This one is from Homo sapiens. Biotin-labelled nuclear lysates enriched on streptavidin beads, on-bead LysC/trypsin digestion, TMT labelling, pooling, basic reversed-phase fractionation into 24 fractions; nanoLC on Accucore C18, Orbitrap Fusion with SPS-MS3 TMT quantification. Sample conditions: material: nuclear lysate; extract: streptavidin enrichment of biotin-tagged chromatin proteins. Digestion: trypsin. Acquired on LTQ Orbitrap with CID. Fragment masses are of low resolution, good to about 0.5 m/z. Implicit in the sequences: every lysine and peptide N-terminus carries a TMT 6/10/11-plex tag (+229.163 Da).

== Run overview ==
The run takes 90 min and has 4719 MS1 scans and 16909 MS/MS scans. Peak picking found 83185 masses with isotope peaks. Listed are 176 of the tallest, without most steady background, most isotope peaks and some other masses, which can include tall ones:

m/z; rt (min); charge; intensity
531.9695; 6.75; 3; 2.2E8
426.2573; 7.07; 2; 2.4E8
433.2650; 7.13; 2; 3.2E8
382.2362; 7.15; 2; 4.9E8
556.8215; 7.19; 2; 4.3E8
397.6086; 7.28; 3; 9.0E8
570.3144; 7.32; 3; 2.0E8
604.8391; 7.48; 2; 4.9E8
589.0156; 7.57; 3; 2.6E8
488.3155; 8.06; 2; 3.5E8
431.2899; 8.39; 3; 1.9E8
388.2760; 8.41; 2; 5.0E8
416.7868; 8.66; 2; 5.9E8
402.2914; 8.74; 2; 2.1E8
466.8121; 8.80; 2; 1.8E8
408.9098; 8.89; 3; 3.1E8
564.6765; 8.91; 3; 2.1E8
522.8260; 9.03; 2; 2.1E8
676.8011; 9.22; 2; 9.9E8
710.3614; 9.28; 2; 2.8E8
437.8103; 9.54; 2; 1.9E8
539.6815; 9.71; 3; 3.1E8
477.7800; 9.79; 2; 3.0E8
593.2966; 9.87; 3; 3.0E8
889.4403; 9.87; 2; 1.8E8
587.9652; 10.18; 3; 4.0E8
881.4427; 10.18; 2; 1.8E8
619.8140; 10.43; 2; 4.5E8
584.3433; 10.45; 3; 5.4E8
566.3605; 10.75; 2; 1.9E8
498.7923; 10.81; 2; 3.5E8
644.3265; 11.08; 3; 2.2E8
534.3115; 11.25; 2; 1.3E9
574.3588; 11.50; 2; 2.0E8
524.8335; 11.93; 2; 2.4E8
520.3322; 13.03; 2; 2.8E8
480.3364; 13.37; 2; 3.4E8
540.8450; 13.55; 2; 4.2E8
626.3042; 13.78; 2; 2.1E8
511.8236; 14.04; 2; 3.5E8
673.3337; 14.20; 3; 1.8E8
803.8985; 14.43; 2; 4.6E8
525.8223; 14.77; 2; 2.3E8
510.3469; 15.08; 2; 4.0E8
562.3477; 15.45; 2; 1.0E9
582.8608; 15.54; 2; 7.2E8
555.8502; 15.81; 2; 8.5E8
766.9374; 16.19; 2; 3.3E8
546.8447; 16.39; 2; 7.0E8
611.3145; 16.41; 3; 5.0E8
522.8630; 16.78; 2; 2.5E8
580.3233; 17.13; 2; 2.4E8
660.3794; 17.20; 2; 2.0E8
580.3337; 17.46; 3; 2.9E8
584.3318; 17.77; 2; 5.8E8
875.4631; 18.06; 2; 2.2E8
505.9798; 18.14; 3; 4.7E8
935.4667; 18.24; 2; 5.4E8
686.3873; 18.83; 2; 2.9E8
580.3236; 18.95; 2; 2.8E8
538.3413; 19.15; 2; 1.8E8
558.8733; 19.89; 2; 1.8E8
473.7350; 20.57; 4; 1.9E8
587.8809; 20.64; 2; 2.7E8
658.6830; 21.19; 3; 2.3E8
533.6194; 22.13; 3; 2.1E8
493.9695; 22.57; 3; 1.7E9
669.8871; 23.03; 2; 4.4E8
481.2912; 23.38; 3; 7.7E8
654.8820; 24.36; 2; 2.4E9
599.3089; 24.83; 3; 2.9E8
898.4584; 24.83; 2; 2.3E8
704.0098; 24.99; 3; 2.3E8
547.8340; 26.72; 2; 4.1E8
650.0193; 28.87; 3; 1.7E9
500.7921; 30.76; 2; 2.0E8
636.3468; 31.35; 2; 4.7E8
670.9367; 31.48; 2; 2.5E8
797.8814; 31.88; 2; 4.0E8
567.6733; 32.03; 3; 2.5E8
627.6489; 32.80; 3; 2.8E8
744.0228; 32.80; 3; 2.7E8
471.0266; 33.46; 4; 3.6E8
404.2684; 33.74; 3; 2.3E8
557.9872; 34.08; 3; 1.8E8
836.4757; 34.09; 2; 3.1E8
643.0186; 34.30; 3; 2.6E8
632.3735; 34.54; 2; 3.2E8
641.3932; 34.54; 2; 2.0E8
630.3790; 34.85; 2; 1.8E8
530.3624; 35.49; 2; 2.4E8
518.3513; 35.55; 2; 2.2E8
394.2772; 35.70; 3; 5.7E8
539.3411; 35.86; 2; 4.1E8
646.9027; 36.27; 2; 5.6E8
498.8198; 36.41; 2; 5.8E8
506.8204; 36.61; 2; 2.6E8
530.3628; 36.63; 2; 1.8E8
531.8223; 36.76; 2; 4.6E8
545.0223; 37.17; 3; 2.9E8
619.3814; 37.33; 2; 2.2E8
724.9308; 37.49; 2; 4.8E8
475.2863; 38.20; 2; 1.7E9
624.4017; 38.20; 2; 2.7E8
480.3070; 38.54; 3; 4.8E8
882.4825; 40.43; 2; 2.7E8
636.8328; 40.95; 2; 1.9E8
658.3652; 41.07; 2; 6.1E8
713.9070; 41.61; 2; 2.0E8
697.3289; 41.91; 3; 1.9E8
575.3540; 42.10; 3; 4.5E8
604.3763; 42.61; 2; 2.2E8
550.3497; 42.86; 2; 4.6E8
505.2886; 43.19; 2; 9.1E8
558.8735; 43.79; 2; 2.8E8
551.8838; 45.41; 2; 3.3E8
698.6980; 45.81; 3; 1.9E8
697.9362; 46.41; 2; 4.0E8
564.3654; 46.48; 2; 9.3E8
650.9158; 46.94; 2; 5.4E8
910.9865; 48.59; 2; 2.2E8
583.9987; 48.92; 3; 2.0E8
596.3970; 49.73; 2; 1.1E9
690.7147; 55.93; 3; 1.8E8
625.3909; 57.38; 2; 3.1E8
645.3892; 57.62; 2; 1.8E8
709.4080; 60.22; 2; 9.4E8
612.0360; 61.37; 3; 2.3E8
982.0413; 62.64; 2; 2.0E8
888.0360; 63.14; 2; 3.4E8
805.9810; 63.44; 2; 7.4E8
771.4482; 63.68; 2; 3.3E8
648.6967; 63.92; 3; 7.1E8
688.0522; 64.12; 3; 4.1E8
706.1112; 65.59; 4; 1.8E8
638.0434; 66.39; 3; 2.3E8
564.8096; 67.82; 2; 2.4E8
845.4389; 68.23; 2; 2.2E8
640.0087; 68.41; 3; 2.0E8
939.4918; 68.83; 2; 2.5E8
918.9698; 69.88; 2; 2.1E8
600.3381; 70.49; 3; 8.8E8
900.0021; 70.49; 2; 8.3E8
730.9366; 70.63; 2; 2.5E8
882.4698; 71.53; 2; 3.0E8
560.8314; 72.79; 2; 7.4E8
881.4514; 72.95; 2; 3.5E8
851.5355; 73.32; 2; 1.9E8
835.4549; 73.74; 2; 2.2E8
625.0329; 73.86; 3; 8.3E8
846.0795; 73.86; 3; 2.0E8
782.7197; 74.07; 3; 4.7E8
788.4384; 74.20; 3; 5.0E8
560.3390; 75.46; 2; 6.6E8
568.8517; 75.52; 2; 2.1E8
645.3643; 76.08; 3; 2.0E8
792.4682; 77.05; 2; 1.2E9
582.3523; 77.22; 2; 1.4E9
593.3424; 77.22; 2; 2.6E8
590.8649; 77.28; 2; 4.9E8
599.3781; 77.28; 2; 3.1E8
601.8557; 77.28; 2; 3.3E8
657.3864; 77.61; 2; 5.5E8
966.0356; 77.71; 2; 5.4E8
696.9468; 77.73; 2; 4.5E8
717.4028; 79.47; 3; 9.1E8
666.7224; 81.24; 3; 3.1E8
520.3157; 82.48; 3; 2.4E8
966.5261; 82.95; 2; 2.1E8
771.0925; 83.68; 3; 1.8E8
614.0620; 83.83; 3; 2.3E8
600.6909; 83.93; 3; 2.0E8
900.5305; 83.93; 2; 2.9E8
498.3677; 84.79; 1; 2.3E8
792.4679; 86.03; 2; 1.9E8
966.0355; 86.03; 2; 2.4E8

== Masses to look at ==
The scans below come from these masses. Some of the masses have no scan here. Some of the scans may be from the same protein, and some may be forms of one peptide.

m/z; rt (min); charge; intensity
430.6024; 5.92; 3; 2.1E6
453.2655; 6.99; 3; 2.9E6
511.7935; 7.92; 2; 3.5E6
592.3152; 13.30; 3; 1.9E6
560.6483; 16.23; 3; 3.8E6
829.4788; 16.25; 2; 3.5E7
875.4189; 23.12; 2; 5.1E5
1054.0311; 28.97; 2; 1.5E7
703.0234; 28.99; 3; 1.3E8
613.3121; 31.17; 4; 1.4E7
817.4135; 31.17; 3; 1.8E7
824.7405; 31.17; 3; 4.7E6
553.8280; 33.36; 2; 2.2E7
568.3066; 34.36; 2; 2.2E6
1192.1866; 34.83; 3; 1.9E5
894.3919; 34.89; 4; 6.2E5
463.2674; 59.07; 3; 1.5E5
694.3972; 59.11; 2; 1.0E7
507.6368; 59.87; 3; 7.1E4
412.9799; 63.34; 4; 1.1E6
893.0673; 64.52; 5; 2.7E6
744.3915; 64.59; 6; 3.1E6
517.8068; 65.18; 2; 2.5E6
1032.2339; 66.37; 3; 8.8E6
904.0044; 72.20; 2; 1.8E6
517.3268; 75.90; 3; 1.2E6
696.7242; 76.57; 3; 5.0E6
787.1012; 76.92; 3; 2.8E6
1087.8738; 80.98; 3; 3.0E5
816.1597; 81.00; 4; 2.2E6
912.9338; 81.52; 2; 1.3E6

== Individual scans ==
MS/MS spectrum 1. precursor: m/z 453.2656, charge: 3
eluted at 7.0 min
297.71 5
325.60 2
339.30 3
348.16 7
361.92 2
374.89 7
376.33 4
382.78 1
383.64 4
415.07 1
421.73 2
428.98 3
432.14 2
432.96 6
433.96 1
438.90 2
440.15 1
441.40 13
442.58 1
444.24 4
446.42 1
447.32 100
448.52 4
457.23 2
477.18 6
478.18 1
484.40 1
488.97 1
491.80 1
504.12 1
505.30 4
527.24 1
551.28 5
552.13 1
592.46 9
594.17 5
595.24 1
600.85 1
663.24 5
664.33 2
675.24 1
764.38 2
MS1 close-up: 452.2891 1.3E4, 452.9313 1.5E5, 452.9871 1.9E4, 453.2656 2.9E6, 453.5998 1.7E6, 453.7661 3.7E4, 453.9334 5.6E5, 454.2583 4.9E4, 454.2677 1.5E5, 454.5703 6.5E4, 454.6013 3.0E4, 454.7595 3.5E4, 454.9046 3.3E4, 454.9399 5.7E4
Interpretation: GGIHTADTK (0.80)
Peak identities:
ion	m/z
b4++	297.71
b5++	348.16
y1	376.33
b6++	383.64
b7++	441.40
p-H2O+++	447.32
b3	457.23
y2	477.18
y2 M+1	478.18
y3	592.46
b4	594.17
b4 M+1	595.24
y4	663.24
y4 M+1	664.33
y5	764.38

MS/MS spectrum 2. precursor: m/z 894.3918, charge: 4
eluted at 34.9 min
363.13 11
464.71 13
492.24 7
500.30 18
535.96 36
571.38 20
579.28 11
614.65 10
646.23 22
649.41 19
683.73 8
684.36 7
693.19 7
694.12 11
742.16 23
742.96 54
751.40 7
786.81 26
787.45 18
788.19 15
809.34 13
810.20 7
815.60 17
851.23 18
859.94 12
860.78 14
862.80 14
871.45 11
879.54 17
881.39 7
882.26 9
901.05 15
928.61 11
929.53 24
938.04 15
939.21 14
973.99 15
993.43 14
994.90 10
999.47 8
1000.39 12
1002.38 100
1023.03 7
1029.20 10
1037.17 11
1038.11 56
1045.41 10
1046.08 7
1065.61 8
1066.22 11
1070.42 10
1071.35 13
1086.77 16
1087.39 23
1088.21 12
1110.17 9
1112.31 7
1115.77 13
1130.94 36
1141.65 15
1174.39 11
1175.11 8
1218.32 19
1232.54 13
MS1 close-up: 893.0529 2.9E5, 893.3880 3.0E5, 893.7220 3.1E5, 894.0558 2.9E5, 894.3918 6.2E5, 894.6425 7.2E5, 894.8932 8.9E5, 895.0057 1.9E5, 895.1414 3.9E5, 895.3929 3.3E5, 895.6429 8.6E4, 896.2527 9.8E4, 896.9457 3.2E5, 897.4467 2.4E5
Interpretation: TDEAPQGAAASSSVAGAVGMTTSGESESDDSEMGR (0.99)
Peak identities:
ion	m/z
y3	363.13
y4	492.24
b9++	535.96
y5	579.28
b4	646.23
y13++	693.19
y6	694.12
b14++	751.40
y7	809.34
y7 M+1	810.20
y16++	859.94
b6	871.45
y18++	938.04
b8	999.47
y20++	1002.38
b9	1070.42
y22++ or b22-H2O++	1086.77
y10	1112.31
y23++	1130.94
b10	1141.65
y24++	1174.39

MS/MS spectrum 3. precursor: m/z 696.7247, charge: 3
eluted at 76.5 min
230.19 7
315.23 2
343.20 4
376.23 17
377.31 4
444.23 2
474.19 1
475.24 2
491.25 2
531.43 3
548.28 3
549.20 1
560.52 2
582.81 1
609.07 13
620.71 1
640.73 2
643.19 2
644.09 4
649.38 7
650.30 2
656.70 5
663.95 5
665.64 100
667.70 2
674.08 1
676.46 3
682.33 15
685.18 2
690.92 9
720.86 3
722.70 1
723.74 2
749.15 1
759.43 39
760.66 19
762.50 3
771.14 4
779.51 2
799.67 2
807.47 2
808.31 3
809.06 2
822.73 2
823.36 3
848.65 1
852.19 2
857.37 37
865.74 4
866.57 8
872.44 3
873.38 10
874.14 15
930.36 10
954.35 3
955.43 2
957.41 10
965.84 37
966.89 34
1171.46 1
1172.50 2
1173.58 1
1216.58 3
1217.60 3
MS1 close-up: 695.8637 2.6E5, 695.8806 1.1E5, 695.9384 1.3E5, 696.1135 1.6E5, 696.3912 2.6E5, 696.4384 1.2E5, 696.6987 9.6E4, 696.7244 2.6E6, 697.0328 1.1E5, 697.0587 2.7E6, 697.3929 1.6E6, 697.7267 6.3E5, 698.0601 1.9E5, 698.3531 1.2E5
Interpretation: unassigned

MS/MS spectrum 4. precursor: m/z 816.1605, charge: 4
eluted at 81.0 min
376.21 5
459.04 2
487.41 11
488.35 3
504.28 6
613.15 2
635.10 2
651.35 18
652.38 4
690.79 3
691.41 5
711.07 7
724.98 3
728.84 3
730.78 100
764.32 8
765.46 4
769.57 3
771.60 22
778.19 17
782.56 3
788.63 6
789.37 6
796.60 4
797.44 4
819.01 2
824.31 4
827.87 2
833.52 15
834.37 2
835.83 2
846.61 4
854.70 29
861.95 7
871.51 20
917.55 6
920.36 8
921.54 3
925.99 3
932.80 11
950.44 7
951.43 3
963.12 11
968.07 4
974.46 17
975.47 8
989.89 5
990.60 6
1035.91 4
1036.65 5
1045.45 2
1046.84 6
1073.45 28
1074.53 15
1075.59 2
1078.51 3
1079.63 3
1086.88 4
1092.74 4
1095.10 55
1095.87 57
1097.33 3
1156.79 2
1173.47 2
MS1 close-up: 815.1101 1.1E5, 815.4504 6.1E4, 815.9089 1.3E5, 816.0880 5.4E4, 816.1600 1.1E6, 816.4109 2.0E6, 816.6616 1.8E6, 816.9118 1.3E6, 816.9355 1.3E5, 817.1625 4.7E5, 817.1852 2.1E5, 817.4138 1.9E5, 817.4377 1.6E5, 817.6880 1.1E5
Interpretation: EQPFGEGVPLDGDDPEHIQWIFQK and a sodium ion in place of a proton (+21.982 Da), position not fixed by the fragments (0.90)
Peak identities:
ion	m/z
y1	376.21
b2 or y2-NH3	487.41
y2	504.28
y3	651.35
y3 M+1	652.38
y16+++	730.78
y4	764.32
y4 M+1	765.46
y10++	778.19
b14++	854.70
b6	917.55
y13++	932.80
y5	950.44
y5 M+1	951.43
b7	974.46
b7 M+1	975.47
y14++	989.89
b17++	1035.91
b8	1073.45
b8 M+1	1074.53
y6	1078.51
y6 M+1	1079.63
y16++	1095.10

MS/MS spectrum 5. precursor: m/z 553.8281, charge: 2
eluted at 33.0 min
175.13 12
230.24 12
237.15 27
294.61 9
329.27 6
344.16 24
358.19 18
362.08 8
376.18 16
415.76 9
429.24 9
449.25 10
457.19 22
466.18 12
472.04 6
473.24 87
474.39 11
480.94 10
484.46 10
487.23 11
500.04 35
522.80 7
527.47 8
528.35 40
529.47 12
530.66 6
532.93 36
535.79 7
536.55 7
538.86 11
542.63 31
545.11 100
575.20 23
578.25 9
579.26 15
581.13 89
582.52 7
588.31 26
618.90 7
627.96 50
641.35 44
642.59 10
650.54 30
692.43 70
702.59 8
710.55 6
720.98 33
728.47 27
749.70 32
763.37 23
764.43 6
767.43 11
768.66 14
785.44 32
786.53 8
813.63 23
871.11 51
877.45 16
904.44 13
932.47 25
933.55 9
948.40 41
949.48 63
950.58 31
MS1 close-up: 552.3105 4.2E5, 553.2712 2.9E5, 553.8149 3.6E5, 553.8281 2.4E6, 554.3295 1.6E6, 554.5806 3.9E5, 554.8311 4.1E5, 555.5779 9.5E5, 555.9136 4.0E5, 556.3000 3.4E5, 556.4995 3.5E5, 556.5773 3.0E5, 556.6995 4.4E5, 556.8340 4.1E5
Interpretation: NLALSGFR (0.99)
Peak identities:
ion	m/z
y1	175.13
b1	344.16
a2	429.24
b2	457.19
y4	466.18
b3	528.35
b3 M+1	529.47
p-H2O++	545.11
y5	579.26
b4	641.35
b5-H2O	710.55
b5	728.47
y7	763.37
y7 M+1	764.43
b6-H2O	767.43
b6	785.44
b6 M+1	786.53
b7	932.47
b7 M+1	933.55

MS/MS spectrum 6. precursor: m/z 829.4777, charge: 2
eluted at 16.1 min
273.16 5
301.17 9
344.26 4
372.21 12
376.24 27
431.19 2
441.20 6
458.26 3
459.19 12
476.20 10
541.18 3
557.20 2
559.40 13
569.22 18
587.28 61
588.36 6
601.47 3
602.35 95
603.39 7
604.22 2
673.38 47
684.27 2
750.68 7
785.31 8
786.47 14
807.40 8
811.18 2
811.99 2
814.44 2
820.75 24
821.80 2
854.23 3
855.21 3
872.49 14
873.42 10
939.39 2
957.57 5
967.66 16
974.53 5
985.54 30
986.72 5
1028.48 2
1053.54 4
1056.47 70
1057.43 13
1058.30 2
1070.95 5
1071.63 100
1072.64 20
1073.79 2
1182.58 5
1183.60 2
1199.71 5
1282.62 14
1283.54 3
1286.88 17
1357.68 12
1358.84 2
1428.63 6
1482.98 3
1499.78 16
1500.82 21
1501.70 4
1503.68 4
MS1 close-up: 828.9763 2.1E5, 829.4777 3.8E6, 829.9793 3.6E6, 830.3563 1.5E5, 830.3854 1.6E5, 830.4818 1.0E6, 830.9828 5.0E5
Interpretation: AASQPTSLAPEK (0.99)
Peak identities:
ion	m/z
a1	273.16
b1	301.17
a2	344.26
b2	372.21
y1	376.24
a3	431.19
b3-H2O	441.20
b3	459.19
a4	559.40
b4-H2O	569.22
b4	587.28
b4 M+1	588.36
y3	602.35
y3 M+1	603.39
y4	673.38
b5	684.27
b6	785.31
y5	786.47
p-H2O++	820.75
b7	872.49
y7	974.53
b8	985.54
b8 M+1	986.72
y8-H2O	1053.54
b9	1056.47
b9 M+1	1057.43
y8	1071.63
y8 M+1	1072.64
y9-NH3	1182.58
y9-NH3 M+1	1183.60
y9	1199.71
b11	1282.62
b11 M+1	1283.54
y10	1286.88
y11	1357.68
y11 M+1	1358.84

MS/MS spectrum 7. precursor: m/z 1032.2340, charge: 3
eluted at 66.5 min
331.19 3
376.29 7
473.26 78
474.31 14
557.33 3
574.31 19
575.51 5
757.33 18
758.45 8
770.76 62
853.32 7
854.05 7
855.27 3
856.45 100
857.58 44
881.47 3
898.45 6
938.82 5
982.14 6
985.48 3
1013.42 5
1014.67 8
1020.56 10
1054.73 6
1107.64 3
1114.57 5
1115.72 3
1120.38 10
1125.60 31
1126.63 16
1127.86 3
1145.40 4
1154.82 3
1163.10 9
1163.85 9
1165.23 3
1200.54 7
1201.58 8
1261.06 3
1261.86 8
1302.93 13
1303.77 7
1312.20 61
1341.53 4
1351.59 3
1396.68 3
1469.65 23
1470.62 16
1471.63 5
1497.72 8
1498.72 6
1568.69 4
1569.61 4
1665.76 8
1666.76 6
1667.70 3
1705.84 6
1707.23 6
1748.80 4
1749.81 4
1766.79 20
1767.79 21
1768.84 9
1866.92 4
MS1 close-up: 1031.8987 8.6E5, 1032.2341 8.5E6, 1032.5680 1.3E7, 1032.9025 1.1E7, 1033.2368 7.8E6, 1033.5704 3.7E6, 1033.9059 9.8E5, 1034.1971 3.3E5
Interpretation: TPETVVPTAPELQISTSTDQPVTPK (0.99)
Peak identities:
ion	m/z
b1	331.19
y1	376.29
y2	473.26
y2 M+1	474.31
y3	574.31
b5	757.33
b5 M+1	758.45
b6	856.45
b6 M+1	857.58
y6-NH3	881.47
y6	898.45
b17-H2O++	982.14
y16++	985.48
y7	1013.42
b9-H2O	1107.64
y8	1114.57
y8 M+1	1115.72
y19++	1120.38
b9	1125.60
b9 M+1	1126.63
b20++	1163.10
y9	1201.58
b23-H2O++	1302.93
b11	1351.59
b14	1705.84

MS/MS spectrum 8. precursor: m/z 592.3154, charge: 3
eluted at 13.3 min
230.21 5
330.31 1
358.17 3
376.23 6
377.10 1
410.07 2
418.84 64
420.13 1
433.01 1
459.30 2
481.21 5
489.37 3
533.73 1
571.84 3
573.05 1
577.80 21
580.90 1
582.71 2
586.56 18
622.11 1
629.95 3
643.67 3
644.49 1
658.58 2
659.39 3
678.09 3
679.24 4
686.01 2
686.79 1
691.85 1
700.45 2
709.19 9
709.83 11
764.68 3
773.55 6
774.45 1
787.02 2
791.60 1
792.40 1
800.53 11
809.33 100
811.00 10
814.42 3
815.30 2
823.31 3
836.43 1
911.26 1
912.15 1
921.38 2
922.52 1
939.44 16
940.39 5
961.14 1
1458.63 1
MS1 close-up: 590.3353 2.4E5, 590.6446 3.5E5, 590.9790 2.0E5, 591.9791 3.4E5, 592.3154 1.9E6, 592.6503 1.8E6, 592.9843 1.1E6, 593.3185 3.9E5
Interpretation: QTYSTEPNNLK, carrying a sodium ion in place of a proton (+21.982 Da) at an undetermined site (0.90)
Peak identities:
ion	m/z
b2++	230.21
b1	358.17
y1	376.23
y1 M+1	377.10
b6++	481.21
y2	489.37
y8++ or b8-H2O++	577.80
b9++	643.67
y10++	709.83
y5	814.42
y5 M+1	815.30

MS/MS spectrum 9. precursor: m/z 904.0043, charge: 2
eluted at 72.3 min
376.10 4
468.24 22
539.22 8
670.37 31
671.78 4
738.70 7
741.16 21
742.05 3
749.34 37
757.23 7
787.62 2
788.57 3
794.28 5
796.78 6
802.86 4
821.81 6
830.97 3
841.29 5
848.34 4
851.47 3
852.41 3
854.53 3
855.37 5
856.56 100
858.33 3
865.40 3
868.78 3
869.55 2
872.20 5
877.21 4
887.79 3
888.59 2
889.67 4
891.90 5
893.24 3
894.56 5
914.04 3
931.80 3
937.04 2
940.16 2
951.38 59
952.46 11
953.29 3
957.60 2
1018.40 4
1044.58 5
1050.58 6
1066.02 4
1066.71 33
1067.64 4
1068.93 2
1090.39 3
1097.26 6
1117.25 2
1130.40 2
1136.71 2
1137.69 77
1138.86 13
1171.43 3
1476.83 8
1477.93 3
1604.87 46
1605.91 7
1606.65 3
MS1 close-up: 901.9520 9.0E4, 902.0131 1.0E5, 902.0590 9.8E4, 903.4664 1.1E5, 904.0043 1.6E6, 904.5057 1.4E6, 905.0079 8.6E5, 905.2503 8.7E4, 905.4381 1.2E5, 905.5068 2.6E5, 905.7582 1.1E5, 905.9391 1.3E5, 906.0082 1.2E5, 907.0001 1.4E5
Interpretation: TPESIVPIAPELQPS (0.98)
Peak identities:
ion	m/z
b3-H2O	539.22
y6	670.37
y8	854.53
b6	856.56
y9	951.38
y9 M+1	952.46
y10	1050.58
b8	1066.71
b8 M+1	1067.64
b9	1137.69
b9 M+1	1138.86
b13	1604.87
b13 M+1	1605.91

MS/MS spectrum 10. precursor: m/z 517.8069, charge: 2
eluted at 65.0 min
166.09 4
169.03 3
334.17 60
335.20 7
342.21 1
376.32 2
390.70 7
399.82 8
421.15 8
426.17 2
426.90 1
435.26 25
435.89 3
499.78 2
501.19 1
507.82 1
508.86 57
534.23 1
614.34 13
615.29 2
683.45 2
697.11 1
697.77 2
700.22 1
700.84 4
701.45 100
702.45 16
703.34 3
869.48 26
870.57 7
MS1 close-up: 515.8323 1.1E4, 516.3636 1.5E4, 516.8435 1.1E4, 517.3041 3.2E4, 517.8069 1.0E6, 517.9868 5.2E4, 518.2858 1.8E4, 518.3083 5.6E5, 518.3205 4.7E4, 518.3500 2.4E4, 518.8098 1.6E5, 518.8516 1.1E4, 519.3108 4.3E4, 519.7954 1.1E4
Interpretation: LGTLSPAF (0.99)
Peak identities:
ion	m/z
y1	166.09
y3	334.17
y4	421.15
p-H2O++	508.86
b4	614.34
b4 M+1	615.29
b5-H2O	683.45
b5	701.45
b5 M+1	702.45
b7	869.48
b7 M+1	870.57

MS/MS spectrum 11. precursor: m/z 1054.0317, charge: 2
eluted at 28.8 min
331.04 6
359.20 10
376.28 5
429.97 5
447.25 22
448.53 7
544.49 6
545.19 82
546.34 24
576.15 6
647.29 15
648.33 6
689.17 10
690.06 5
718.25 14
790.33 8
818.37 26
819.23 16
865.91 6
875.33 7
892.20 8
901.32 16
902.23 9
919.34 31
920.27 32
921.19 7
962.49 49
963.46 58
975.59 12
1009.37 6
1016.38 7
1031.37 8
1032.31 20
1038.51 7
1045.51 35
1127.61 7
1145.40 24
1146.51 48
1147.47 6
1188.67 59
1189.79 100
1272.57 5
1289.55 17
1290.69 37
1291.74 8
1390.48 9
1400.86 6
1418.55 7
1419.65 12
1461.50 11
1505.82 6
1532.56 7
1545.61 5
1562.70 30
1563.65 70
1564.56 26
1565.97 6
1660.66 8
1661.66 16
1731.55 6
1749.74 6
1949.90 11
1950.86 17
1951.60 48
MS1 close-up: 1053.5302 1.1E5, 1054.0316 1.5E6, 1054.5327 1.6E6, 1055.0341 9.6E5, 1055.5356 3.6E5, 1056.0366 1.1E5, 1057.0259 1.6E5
Interpretation: EADGSETPEPFAAEAK (0.99)
Peak identities:
ion	m/z
a1	331.04
b1 or y1-NH3	359.20
y1	376.28
y2	447.25
b3	545.19
y3	576.15
y4	647.29
y4 M+1	648.33
b5	689.17
b5 M+1	690.06
y5	718.25
a6	790.33
b6	818.37
b6 M+1	819.23
y15-H2O++	865.91
y15++	875.33
b7-H2O	901.32
b7-H2O M+1	902.23
b7	919.34
y7	962.49
b8	1016.38
b9	1145.40
y9	1188.67
y10-NH3	1272.57
y10	1289.55
y11	1418.55
y12	1505.82
y13-NH3	1545.61
y13	1562.70
b14	1660.66

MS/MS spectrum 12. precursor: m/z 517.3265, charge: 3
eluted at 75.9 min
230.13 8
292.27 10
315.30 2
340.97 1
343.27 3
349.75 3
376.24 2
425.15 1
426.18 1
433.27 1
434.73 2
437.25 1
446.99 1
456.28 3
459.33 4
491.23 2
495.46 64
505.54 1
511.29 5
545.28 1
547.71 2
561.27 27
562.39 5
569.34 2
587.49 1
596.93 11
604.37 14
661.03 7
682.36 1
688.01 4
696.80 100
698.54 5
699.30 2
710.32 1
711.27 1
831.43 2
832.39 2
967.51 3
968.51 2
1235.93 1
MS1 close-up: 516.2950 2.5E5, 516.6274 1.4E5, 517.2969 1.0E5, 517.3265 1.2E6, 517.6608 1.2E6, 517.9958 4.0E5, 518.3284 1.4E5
Interpretation: ILILGLDGAGK plus a sodium ion in place of a proton (+21.982 Da), site not determined (0.90)
Peak identities:
ion	m/z
b1	343.27
y5++	349.75
y1	376.24
y2	433.27
b2	456.28
y8++	491.23
b7++	495.46
p-H2O+++	511.29
y9++	547.71
y4	561.27
y4 M+1	562.39
b3	569.34
y10++	604.37

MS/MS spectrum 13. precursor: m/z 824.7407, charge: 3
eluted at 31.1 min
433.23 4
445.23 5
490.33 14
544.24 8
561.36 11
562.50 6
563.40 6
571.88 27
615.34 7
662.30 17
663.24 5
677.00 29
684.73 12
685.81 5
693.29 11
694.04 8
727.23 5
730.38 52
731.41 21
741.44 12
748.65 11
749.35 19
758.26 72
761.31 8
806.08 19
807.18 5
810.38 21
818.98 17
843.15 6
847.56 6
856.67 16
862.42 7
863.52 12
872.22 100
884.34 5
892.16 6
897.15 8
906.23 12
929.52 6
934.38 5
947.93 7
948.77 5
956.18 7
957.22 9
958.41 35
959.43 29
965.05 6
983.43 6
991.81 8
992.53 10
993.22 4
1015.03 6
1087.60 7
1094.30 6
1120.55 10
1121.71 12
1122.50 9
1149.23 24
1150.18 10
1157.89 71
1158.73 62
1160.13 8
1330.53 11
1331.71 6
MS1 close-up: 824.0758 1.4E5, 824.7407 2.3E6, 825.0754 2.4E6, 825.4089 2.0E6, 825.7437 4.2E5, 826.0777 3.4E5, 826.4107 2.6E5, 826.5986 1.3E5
Interpretation: GGTVADLDEQDEETVTAGGK with a sodium ion in place of a proton (+21.982 Da) (unlocalised) (0.90)
Peak identities:
ion	m/z
y2	433.23
b3	445.23
y3	490.33
y4	561.36
y9++	571.88
b5	615.34
y5	662.30
y5 M+1	663.24
y11++	693.29
b6 or b12++	730.38
y12-NH3++ or y12-H2O++	749.35
y12++	758.26
b13++	806.08
p-H2O+++	818.98
b14-H2O++	847.56
b14++	856.67
y7	862.42
y14++	872.22
b15++	906.23
y15++	929.52
b8	958.41
y16++	965.05
b17++	991.81
b9	1087.60
b11	1330.53
b11 M+1	1331.71

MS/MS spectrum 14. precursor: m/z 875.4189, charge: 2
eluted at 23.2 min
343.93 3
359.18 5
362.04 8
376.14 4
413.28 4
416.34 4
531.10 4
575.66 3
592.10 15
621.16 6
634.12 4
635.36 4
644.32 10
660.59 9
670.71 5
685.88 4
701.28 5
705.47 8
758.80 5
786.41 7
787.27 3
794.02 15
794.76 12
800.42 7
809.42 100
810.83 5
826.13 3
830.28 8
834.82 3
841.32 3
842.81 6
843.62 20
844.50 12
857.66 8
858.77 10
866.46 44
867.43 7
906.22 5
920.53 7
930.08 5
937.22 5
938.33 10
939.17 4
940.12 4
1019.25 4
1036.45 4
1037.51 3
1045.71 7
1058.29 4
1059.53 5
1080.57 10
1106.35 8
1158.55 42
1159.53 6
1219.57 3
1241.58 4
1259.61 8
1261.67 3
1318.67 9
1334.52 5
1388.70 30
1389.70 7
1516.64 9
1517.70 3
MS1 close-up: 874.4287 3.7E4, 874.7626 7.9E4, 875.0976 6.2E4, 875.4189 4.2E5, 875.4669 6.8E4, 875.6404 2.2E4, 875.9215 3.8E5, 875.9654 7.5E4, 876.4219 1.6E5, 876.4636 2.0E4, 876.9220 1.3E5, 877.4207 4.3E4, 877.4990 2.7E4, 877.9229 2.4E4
Interpretation: SVDLGEDNVTEQTN (0.99)
Peak identities:
ion	m/z
y3	362.04
b2	416.34
b3	531.10
y5	592.10
b4	644.32
b5	701.28
b6	830.28
p-H2O++	866.46
b8	1059.53
y10	1106.35
b9	1158.55
b9 M+1	1159.53
y11	1219.57
b10-H2O	1241.58
b10	1259.61
y12	1334.52
b11	1388.70
b11 M+1	1389.70
b12	1516.64
b12 M+1	1517.70

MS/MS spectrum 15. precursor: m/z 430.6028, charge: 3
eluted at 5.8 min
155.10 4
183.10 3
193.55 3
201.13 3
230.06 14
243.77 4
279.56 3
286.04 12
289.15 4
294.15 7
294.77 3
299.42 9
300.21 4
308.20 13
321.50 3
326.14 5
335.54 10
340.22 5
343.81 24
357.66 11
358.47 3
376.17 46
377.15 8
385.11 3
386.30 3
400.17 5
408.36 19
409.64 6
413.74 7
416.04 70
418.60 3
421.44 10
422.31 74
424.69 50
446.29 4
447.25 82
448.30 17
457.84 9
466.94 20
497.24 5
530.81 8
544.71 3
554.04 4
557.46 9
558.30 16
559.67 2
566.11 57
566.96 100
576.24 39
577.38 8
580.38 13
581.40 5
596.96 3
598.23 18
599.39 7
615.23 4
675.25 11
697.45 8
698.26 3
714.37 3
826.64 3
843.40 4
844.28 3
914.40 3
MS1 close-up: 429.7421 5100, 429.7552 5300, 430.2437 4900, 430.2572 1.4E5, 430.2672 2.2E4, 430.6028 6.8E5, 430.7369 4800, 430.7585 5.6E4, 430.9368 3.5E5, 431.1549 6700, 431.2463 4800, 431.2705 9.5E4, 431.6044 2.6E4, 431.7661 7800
Interpretation: RGATVEAK (0.99)
Peak identities:
ion	m/z
b4++	308.20
b5++	357.66
y1	376.17
y1 M+1	377.15
b1	386.30
b6++	422.31
y2	447.25
y2 M+1	448.30
b7++	457.84
b3-NH3	497.24
y3-H2O	558.30
y3	576.24
y3 M+1	577.38
b4-NH3	598.23
b4-NH3 M+1	599.39
b4	615.23
y4	675.25
b5	714.37
b6	843.40
b7	914.40

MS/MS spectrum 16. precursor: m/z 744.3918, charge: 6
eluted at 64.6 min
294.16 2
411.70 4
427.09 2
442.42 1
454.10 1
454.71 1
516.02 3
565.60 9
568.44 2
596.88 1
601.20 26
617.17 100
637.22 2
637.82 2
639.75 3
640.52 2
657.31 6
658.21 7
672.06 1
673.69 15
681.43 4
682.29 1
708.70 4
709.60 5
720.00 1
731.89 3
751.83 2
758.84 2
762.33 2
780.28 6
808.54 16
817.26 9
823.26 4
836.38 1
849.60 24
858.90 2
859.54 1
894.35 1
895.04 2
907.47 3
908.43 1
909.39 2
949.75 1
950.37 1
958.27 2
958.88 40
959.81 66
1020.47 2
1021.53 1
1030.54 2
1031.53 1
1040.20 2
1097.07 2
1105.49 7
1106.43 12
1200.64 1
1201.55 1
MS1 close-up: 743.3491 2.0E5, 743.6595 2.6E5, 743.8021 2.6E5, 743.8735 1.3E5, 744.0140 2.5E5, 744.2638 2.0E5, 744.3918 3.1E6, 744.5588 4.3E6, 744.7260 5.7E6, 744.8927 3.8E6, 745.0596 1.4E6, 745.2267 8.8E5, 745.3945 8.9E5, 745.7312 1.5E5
Interpretation: EEEEEEKEPEAEPPVPPQVSVEVALPPPAEHEVK (0.90)
Peak identities:
ion	m/z
y8++	568.44
b3	617.17
y10++	673.69
y21+++	817.26
y13++	823.26
y22+++	849.60
b12++ or y25+++	958.88
b15++	1105.49

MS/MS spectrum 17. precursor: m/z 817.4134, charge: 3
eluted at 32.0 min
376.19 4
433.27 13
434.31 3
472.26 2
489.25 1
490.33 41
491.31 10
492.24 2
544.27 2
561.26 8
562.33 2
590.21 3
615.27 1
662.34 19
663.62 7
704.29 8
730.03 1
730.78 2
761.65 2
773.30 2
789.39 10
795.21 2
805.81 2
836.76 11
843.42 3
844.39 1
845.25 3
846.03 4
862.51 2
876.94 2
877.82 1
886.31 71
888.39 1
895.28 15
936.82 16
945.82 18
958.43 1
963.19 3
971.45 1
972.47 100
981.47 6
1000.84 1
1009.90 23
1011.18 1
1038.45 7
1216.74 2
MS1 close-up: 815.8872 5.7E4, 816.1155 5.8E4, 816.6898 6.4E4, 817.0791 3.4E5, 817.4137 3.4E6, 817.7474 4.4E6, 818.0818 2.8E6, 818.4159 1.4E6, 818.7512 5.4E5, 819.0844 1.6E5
Compared with scan 13, the neutral mass is about 21.98 Da lighter. The peaks in common include scan 13's b5, b8, y2, y3, y4 and y5. Moved by the same mass, divided by the ion's charge: that scan's b14++ to 845.25, b15++ to 895.28.
Interpretation: GGTVADLDEQDEETVTAGGK (0.99)
Peak identities:
ion	m/z
y1	376.19
y2	433.27
y2 M+1	434.31
y3	490.33
y3 M+1	491.31
y4	561.26
y4 M+1	562.33
b5	615.27
y5	662.34
b14-H2O++ or b14-NH3++	836.76
b7	843.42
b7 M+1	844.39
b14++	845.25
b15-H2O++	886.31
b15++	895.28
b16-H2O++ or b16-NH3++	936.82
b16++	945.82
b8	958.43
b18++	1009.90
b19++	1038.45

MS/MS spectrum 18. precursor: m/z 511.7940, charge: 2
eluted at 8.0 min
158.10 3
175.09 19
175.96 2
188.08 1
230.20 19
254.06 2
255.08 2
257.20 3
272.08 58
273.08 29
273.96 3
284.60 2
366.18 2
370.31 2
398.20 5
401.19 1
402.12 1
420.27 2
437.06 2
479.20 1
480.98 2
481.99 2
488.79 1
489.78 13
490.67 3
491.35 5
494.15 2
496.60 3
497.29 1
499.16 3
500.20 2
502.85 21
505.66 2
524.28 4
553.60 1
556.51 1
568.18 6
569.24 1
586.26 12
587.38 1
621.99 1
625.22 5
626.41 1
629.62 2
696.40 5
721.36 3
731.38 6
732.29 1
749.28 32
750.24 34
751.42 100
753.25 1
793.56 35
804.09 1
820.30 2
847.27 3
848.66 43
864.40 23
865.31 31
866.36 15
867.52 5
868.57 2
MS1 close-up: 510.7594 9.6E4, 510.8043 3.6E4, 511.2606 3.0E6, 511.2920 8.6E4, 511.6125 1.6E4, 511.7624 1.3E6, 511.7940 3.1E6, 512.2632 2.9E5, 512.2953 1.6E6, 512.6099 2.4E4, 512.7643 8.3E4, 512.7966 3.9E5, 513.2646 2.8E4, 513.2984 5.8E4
Interpretation: PATSYVR (0.99)
Peak identities:
ion	m/z
y1-NH3	158.10
y1	175.09
y2-NH3	257.20
b2	398.20
b3	499.16
p-H2O++	502.85
y4	524.28
b4-H2O	568.18
b4-H2O M+1	569.24
b4	586.26
b4 M+1	587.38
y5	625.22
y5 M+1	626.41
y6	696.40
a5	721.36
b5-H2O	731.38
b5-H2O M+1	732.29
b5	749.28
b6	848.66

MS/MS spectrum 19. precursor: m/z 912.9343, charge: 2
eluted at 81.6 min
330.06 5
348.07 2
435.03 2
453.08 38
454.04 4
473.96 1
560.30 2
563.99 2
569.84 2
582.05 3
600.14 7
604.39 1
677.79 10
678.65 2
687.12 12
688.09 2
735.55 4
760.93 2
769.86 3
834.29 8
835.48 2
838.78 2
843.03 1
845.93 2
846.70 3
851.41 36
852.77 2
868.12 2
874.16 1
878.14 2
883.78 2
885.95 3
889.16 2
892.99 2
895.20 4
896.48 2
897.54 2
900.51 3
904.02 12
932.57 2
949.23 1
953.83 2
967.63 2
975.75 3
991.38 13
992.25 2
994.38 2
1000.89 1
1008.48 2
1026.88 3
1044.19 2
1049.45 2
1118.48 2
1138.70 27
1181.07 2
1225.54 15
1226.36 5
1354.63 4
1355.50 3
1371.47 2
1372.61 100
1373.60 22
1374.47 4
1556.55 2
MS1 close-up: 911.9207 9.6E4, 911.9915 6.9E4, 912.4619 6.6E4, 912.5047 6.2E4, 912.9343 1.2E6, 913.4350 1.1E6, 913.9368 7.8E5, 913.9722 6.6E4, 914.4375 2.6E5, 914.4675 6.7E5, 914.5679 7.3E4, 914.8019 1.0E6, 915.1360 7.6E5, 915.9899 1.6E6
Interpretation: SQDFGNLFSFPSYS (0.99)
Peak identities:
ion	m/z
y4-H2O	435.03
y4	453.08
y4 M+1	454.04
b3	560.30
y5	600.14
y6	687.12
y6 M+1	688.09
y7	834.29
y7 M+1	835.48
p-H2O++	904.02
b7	991.38
b7 M+1	992.25
y10	1118.48
b9	1225.54
b9 M+1	1226.36
b10-H2O	1354.63
b10	1372.61
b10 M+1	1373.60

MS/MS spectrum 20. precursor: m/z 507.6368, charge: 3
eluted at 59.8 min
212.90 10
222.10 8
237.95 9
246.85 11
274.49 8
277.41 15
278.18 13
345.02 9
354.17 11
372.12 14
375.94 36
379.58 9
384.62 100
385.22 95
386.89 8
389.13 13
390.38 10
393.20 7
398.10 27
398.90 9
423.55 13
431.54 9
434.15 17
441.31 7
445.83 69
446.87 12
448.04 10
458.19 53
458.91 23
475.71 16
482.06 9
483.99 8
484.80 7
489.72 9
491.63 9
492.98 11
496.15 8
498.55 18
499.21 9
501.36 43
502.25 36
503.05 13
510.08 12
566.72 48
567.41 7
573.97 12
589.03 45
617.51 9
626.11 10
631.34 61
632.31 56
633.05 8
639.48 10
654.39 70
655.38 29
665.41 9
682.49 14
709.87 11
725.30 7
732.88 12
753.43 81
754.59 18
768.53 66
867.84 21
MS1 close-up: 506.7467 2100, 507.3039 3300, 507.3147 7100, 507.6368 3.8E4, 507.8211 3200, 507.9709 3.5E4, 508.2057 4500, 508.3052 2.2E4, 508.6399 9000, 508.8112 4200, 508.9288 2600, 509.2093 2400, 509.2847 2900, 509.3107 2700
Interpretation: DIPVVHQ[+0.9840]LLTR (0.98)
Peak identities:
ion	m/z
y6++	384.62
y3	389.13
y10+++	393.20
y7++	434.15
b6++	445.83
b2	458.19
y8++	483.99
b8++	566.72
y10++	589.03
y5	631.34
b4	654.39
b4 M+1	655.38
b5	753.43
b5 M+1	754.59
y6	768.53

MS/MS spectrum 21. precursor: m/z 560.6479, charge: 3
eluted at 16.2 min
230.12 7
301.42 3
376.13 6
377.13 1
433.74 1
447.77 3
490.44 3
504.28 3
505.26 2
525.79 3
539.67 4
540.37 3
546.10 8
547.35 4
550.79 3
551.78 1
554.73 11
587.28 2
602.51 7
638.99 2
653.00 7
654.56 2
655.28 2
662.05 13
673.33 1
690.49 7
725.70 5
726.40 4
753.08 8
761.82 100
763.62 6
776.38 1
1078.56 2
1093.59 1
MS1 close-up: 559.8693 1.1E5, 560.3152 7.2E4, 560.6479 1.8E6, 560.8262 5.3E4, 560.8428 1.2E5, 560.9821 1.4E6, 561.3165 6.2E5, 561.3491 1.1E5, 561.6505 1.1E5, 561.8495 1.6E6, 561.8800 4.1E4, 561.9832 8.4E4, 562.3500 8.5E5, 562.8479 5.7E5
Interpretation: unassigned

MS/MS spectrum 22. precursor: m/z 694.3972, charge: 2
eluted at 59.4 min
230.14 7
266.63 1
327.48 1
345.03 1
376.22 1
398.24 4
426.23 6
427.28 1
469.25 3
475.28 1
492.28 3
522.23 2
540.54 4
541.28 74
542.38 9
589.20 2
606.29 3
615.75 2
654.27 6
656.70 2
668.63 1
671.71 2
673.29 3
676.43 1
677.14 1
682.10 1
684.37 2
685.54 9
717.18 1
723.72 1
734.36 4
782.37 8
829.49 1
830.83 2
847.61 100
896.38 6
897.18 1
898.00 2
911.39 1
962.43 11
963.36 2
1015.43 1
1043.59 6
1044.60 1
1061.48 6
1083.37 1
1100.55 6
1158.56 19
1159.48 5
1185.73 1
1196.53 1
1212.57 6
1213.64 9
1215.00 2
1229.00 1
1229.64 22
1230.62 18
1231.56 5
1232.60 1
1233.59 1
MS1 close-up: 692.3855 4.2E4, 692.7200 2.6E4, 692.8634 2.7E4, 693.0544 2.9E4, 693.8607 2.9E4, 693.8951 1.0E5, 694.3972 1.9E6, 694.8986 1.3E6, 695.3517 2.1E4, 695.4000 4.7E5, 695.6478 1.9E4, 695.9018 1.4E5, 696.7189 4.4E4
Interpretation: PVDLQNFGLR (0.99)
Peak identities:
ion	m/z
a2	398.24
b2	426.23
b2 M+1	427.28
y4	492.28
b3	541.28
b3 M+1	542.38
y5-NH3	589.20
y5	606.29
b4	654.27
p-H2O++	685.54
y6	734.36
b5	782.37
y7	847.61
b6	896.38
b6 M+1	897.18
y8	962.43
y8 M+1	963.36
y9	1061.48
b8	1100.55
b9	1213.64

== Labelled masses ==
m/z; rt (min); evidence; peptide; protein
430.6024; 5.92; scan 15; RGATVEAK; MDC1
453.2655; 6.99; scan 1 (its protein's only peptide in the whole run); GGIHTADTK (uncertain); RTCA, if the peptide is right (rests on one peptide)
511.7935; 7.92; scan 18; PATSYVR; RPL28
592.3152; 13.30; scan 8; QTYSTEPNNLK with a sodium ion in place of a proton (+21.982 Da) (unlocalised); RPL28
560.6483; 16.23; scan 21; unknown; -
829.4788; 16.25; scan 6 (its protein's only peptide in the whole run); AASQPTSLAPEK; MBOAT7 (rests on one peptide)
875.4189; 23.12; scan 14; SVDLGEDNVTEQTN; SMARCC1
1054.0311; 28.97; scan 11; EADGSETPEPFAAEAK; SND1
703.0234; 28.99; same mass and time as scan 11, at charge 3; EADGSETPEPFAAEAK; SND1
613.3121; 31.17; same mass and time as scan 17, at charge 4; GGTVADLDEQDEETVTAGGK; SMARCC1
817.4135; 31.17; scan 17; GGTVADLDEQDEETVTAGGK; SMARCC1
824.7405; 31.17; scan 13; GGTVADLDEQDEETVTAGGK, carrying a sodium ion in place of a proton (+21.982 Da) at an undetermined site; SMARCC1
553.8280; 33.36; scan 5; NLALSGFR; UBA3
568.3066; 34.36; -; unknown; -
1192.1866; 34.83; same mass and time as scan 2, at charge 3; TDEAPQGAAASSSVAGAVGMTTSGESESDDSEMGR; a variant or close relative of TRIP12
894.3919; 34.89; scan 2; TDEAPQGAAASSSVAGAVGMTTSGESESDDSEMGR; a variant or close relative of TRIP12
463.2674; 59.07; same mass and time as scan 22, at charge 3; PVDLQNFGLR; SMARCC1
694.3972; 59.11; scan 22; PVDLQNFGLR; SMARCC1
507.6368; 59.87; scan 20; DIPVVHQ[+0.9840]LLTR; NMT1
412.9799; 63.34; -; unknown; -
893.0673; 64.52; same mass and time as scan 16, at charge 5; EEEEEEKEPEAEPPVPPQVSVEVALPPPAEHEVK; ACIN1
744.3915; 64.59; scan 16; EEEEEEKEPEAEPPVPPQVSVEVALPPPAEHEVK; ACIN1
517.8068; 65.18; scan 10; LGTLSPAF; SND1
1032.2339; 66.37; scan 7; TPETVVPTAPELQISTSTDQPVTPK; MDC1
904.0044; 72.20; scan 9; TPESIVPIAPELQPS; MDC1
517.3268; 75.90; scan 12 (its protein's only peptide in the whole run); ILILGLDGAGK plus a sodium ion in place of a proton (+21.982 Da), site not determined; ARL1 (rests on one peptide)
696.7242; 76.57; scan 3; unknown; -
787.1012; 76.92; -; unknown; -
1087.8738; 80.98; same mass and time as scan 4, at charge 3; EQPFGEGVPLDGDDPEHIQWIFQK plus a sodium ion in place of a proton (+21.982 Da), site not determined; UBA3
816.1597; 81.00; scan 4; EQPFGEGVPLDGDDPEHIQWIFQK with a sodium ion in place of a proton (+21.982 Da) (unlocalised); UBA3
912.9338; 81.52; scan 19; SQDFGNLFSFPSYS; TOP2B

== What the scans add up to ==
- Scans 4 and 5: 2 peptides of NEDD8-activating enzyme E1 catalytic subunit (UBA3, Q8TBC4). These scans cover residues 87-94 and 261-284 of its 463 residues.
- Scans 7, 9 and 15: 3 peptides of Mediator of DNA damage checkpoint protein 1 (MDC1, Q14676). These scans cover residues 239-246, 1321-1345 and 1567-1581 of its 2089 residues.
- Scans 8 and 18: 2 peptides of Large ribosomal subunit protein eL28 (RPL28, P46779). These scans cover residues 23-33 and 73-79 of its 137 residues.
- Scans 10 and 11: 2 peptides of Staphylococcal nuclease domain-containing protein 1 (SND1, Q7KZF4). These scans cover residues 234-249 and 777-784 of its 910 residues.
- Scans 13, 14, 17 and 22: 3 peptides of SWI/SNF complex subunit SMARCC1 (SMARCC1, Q92922). These scans cover residues 402-421, 434-447 and 593-602 of its 1105 residues.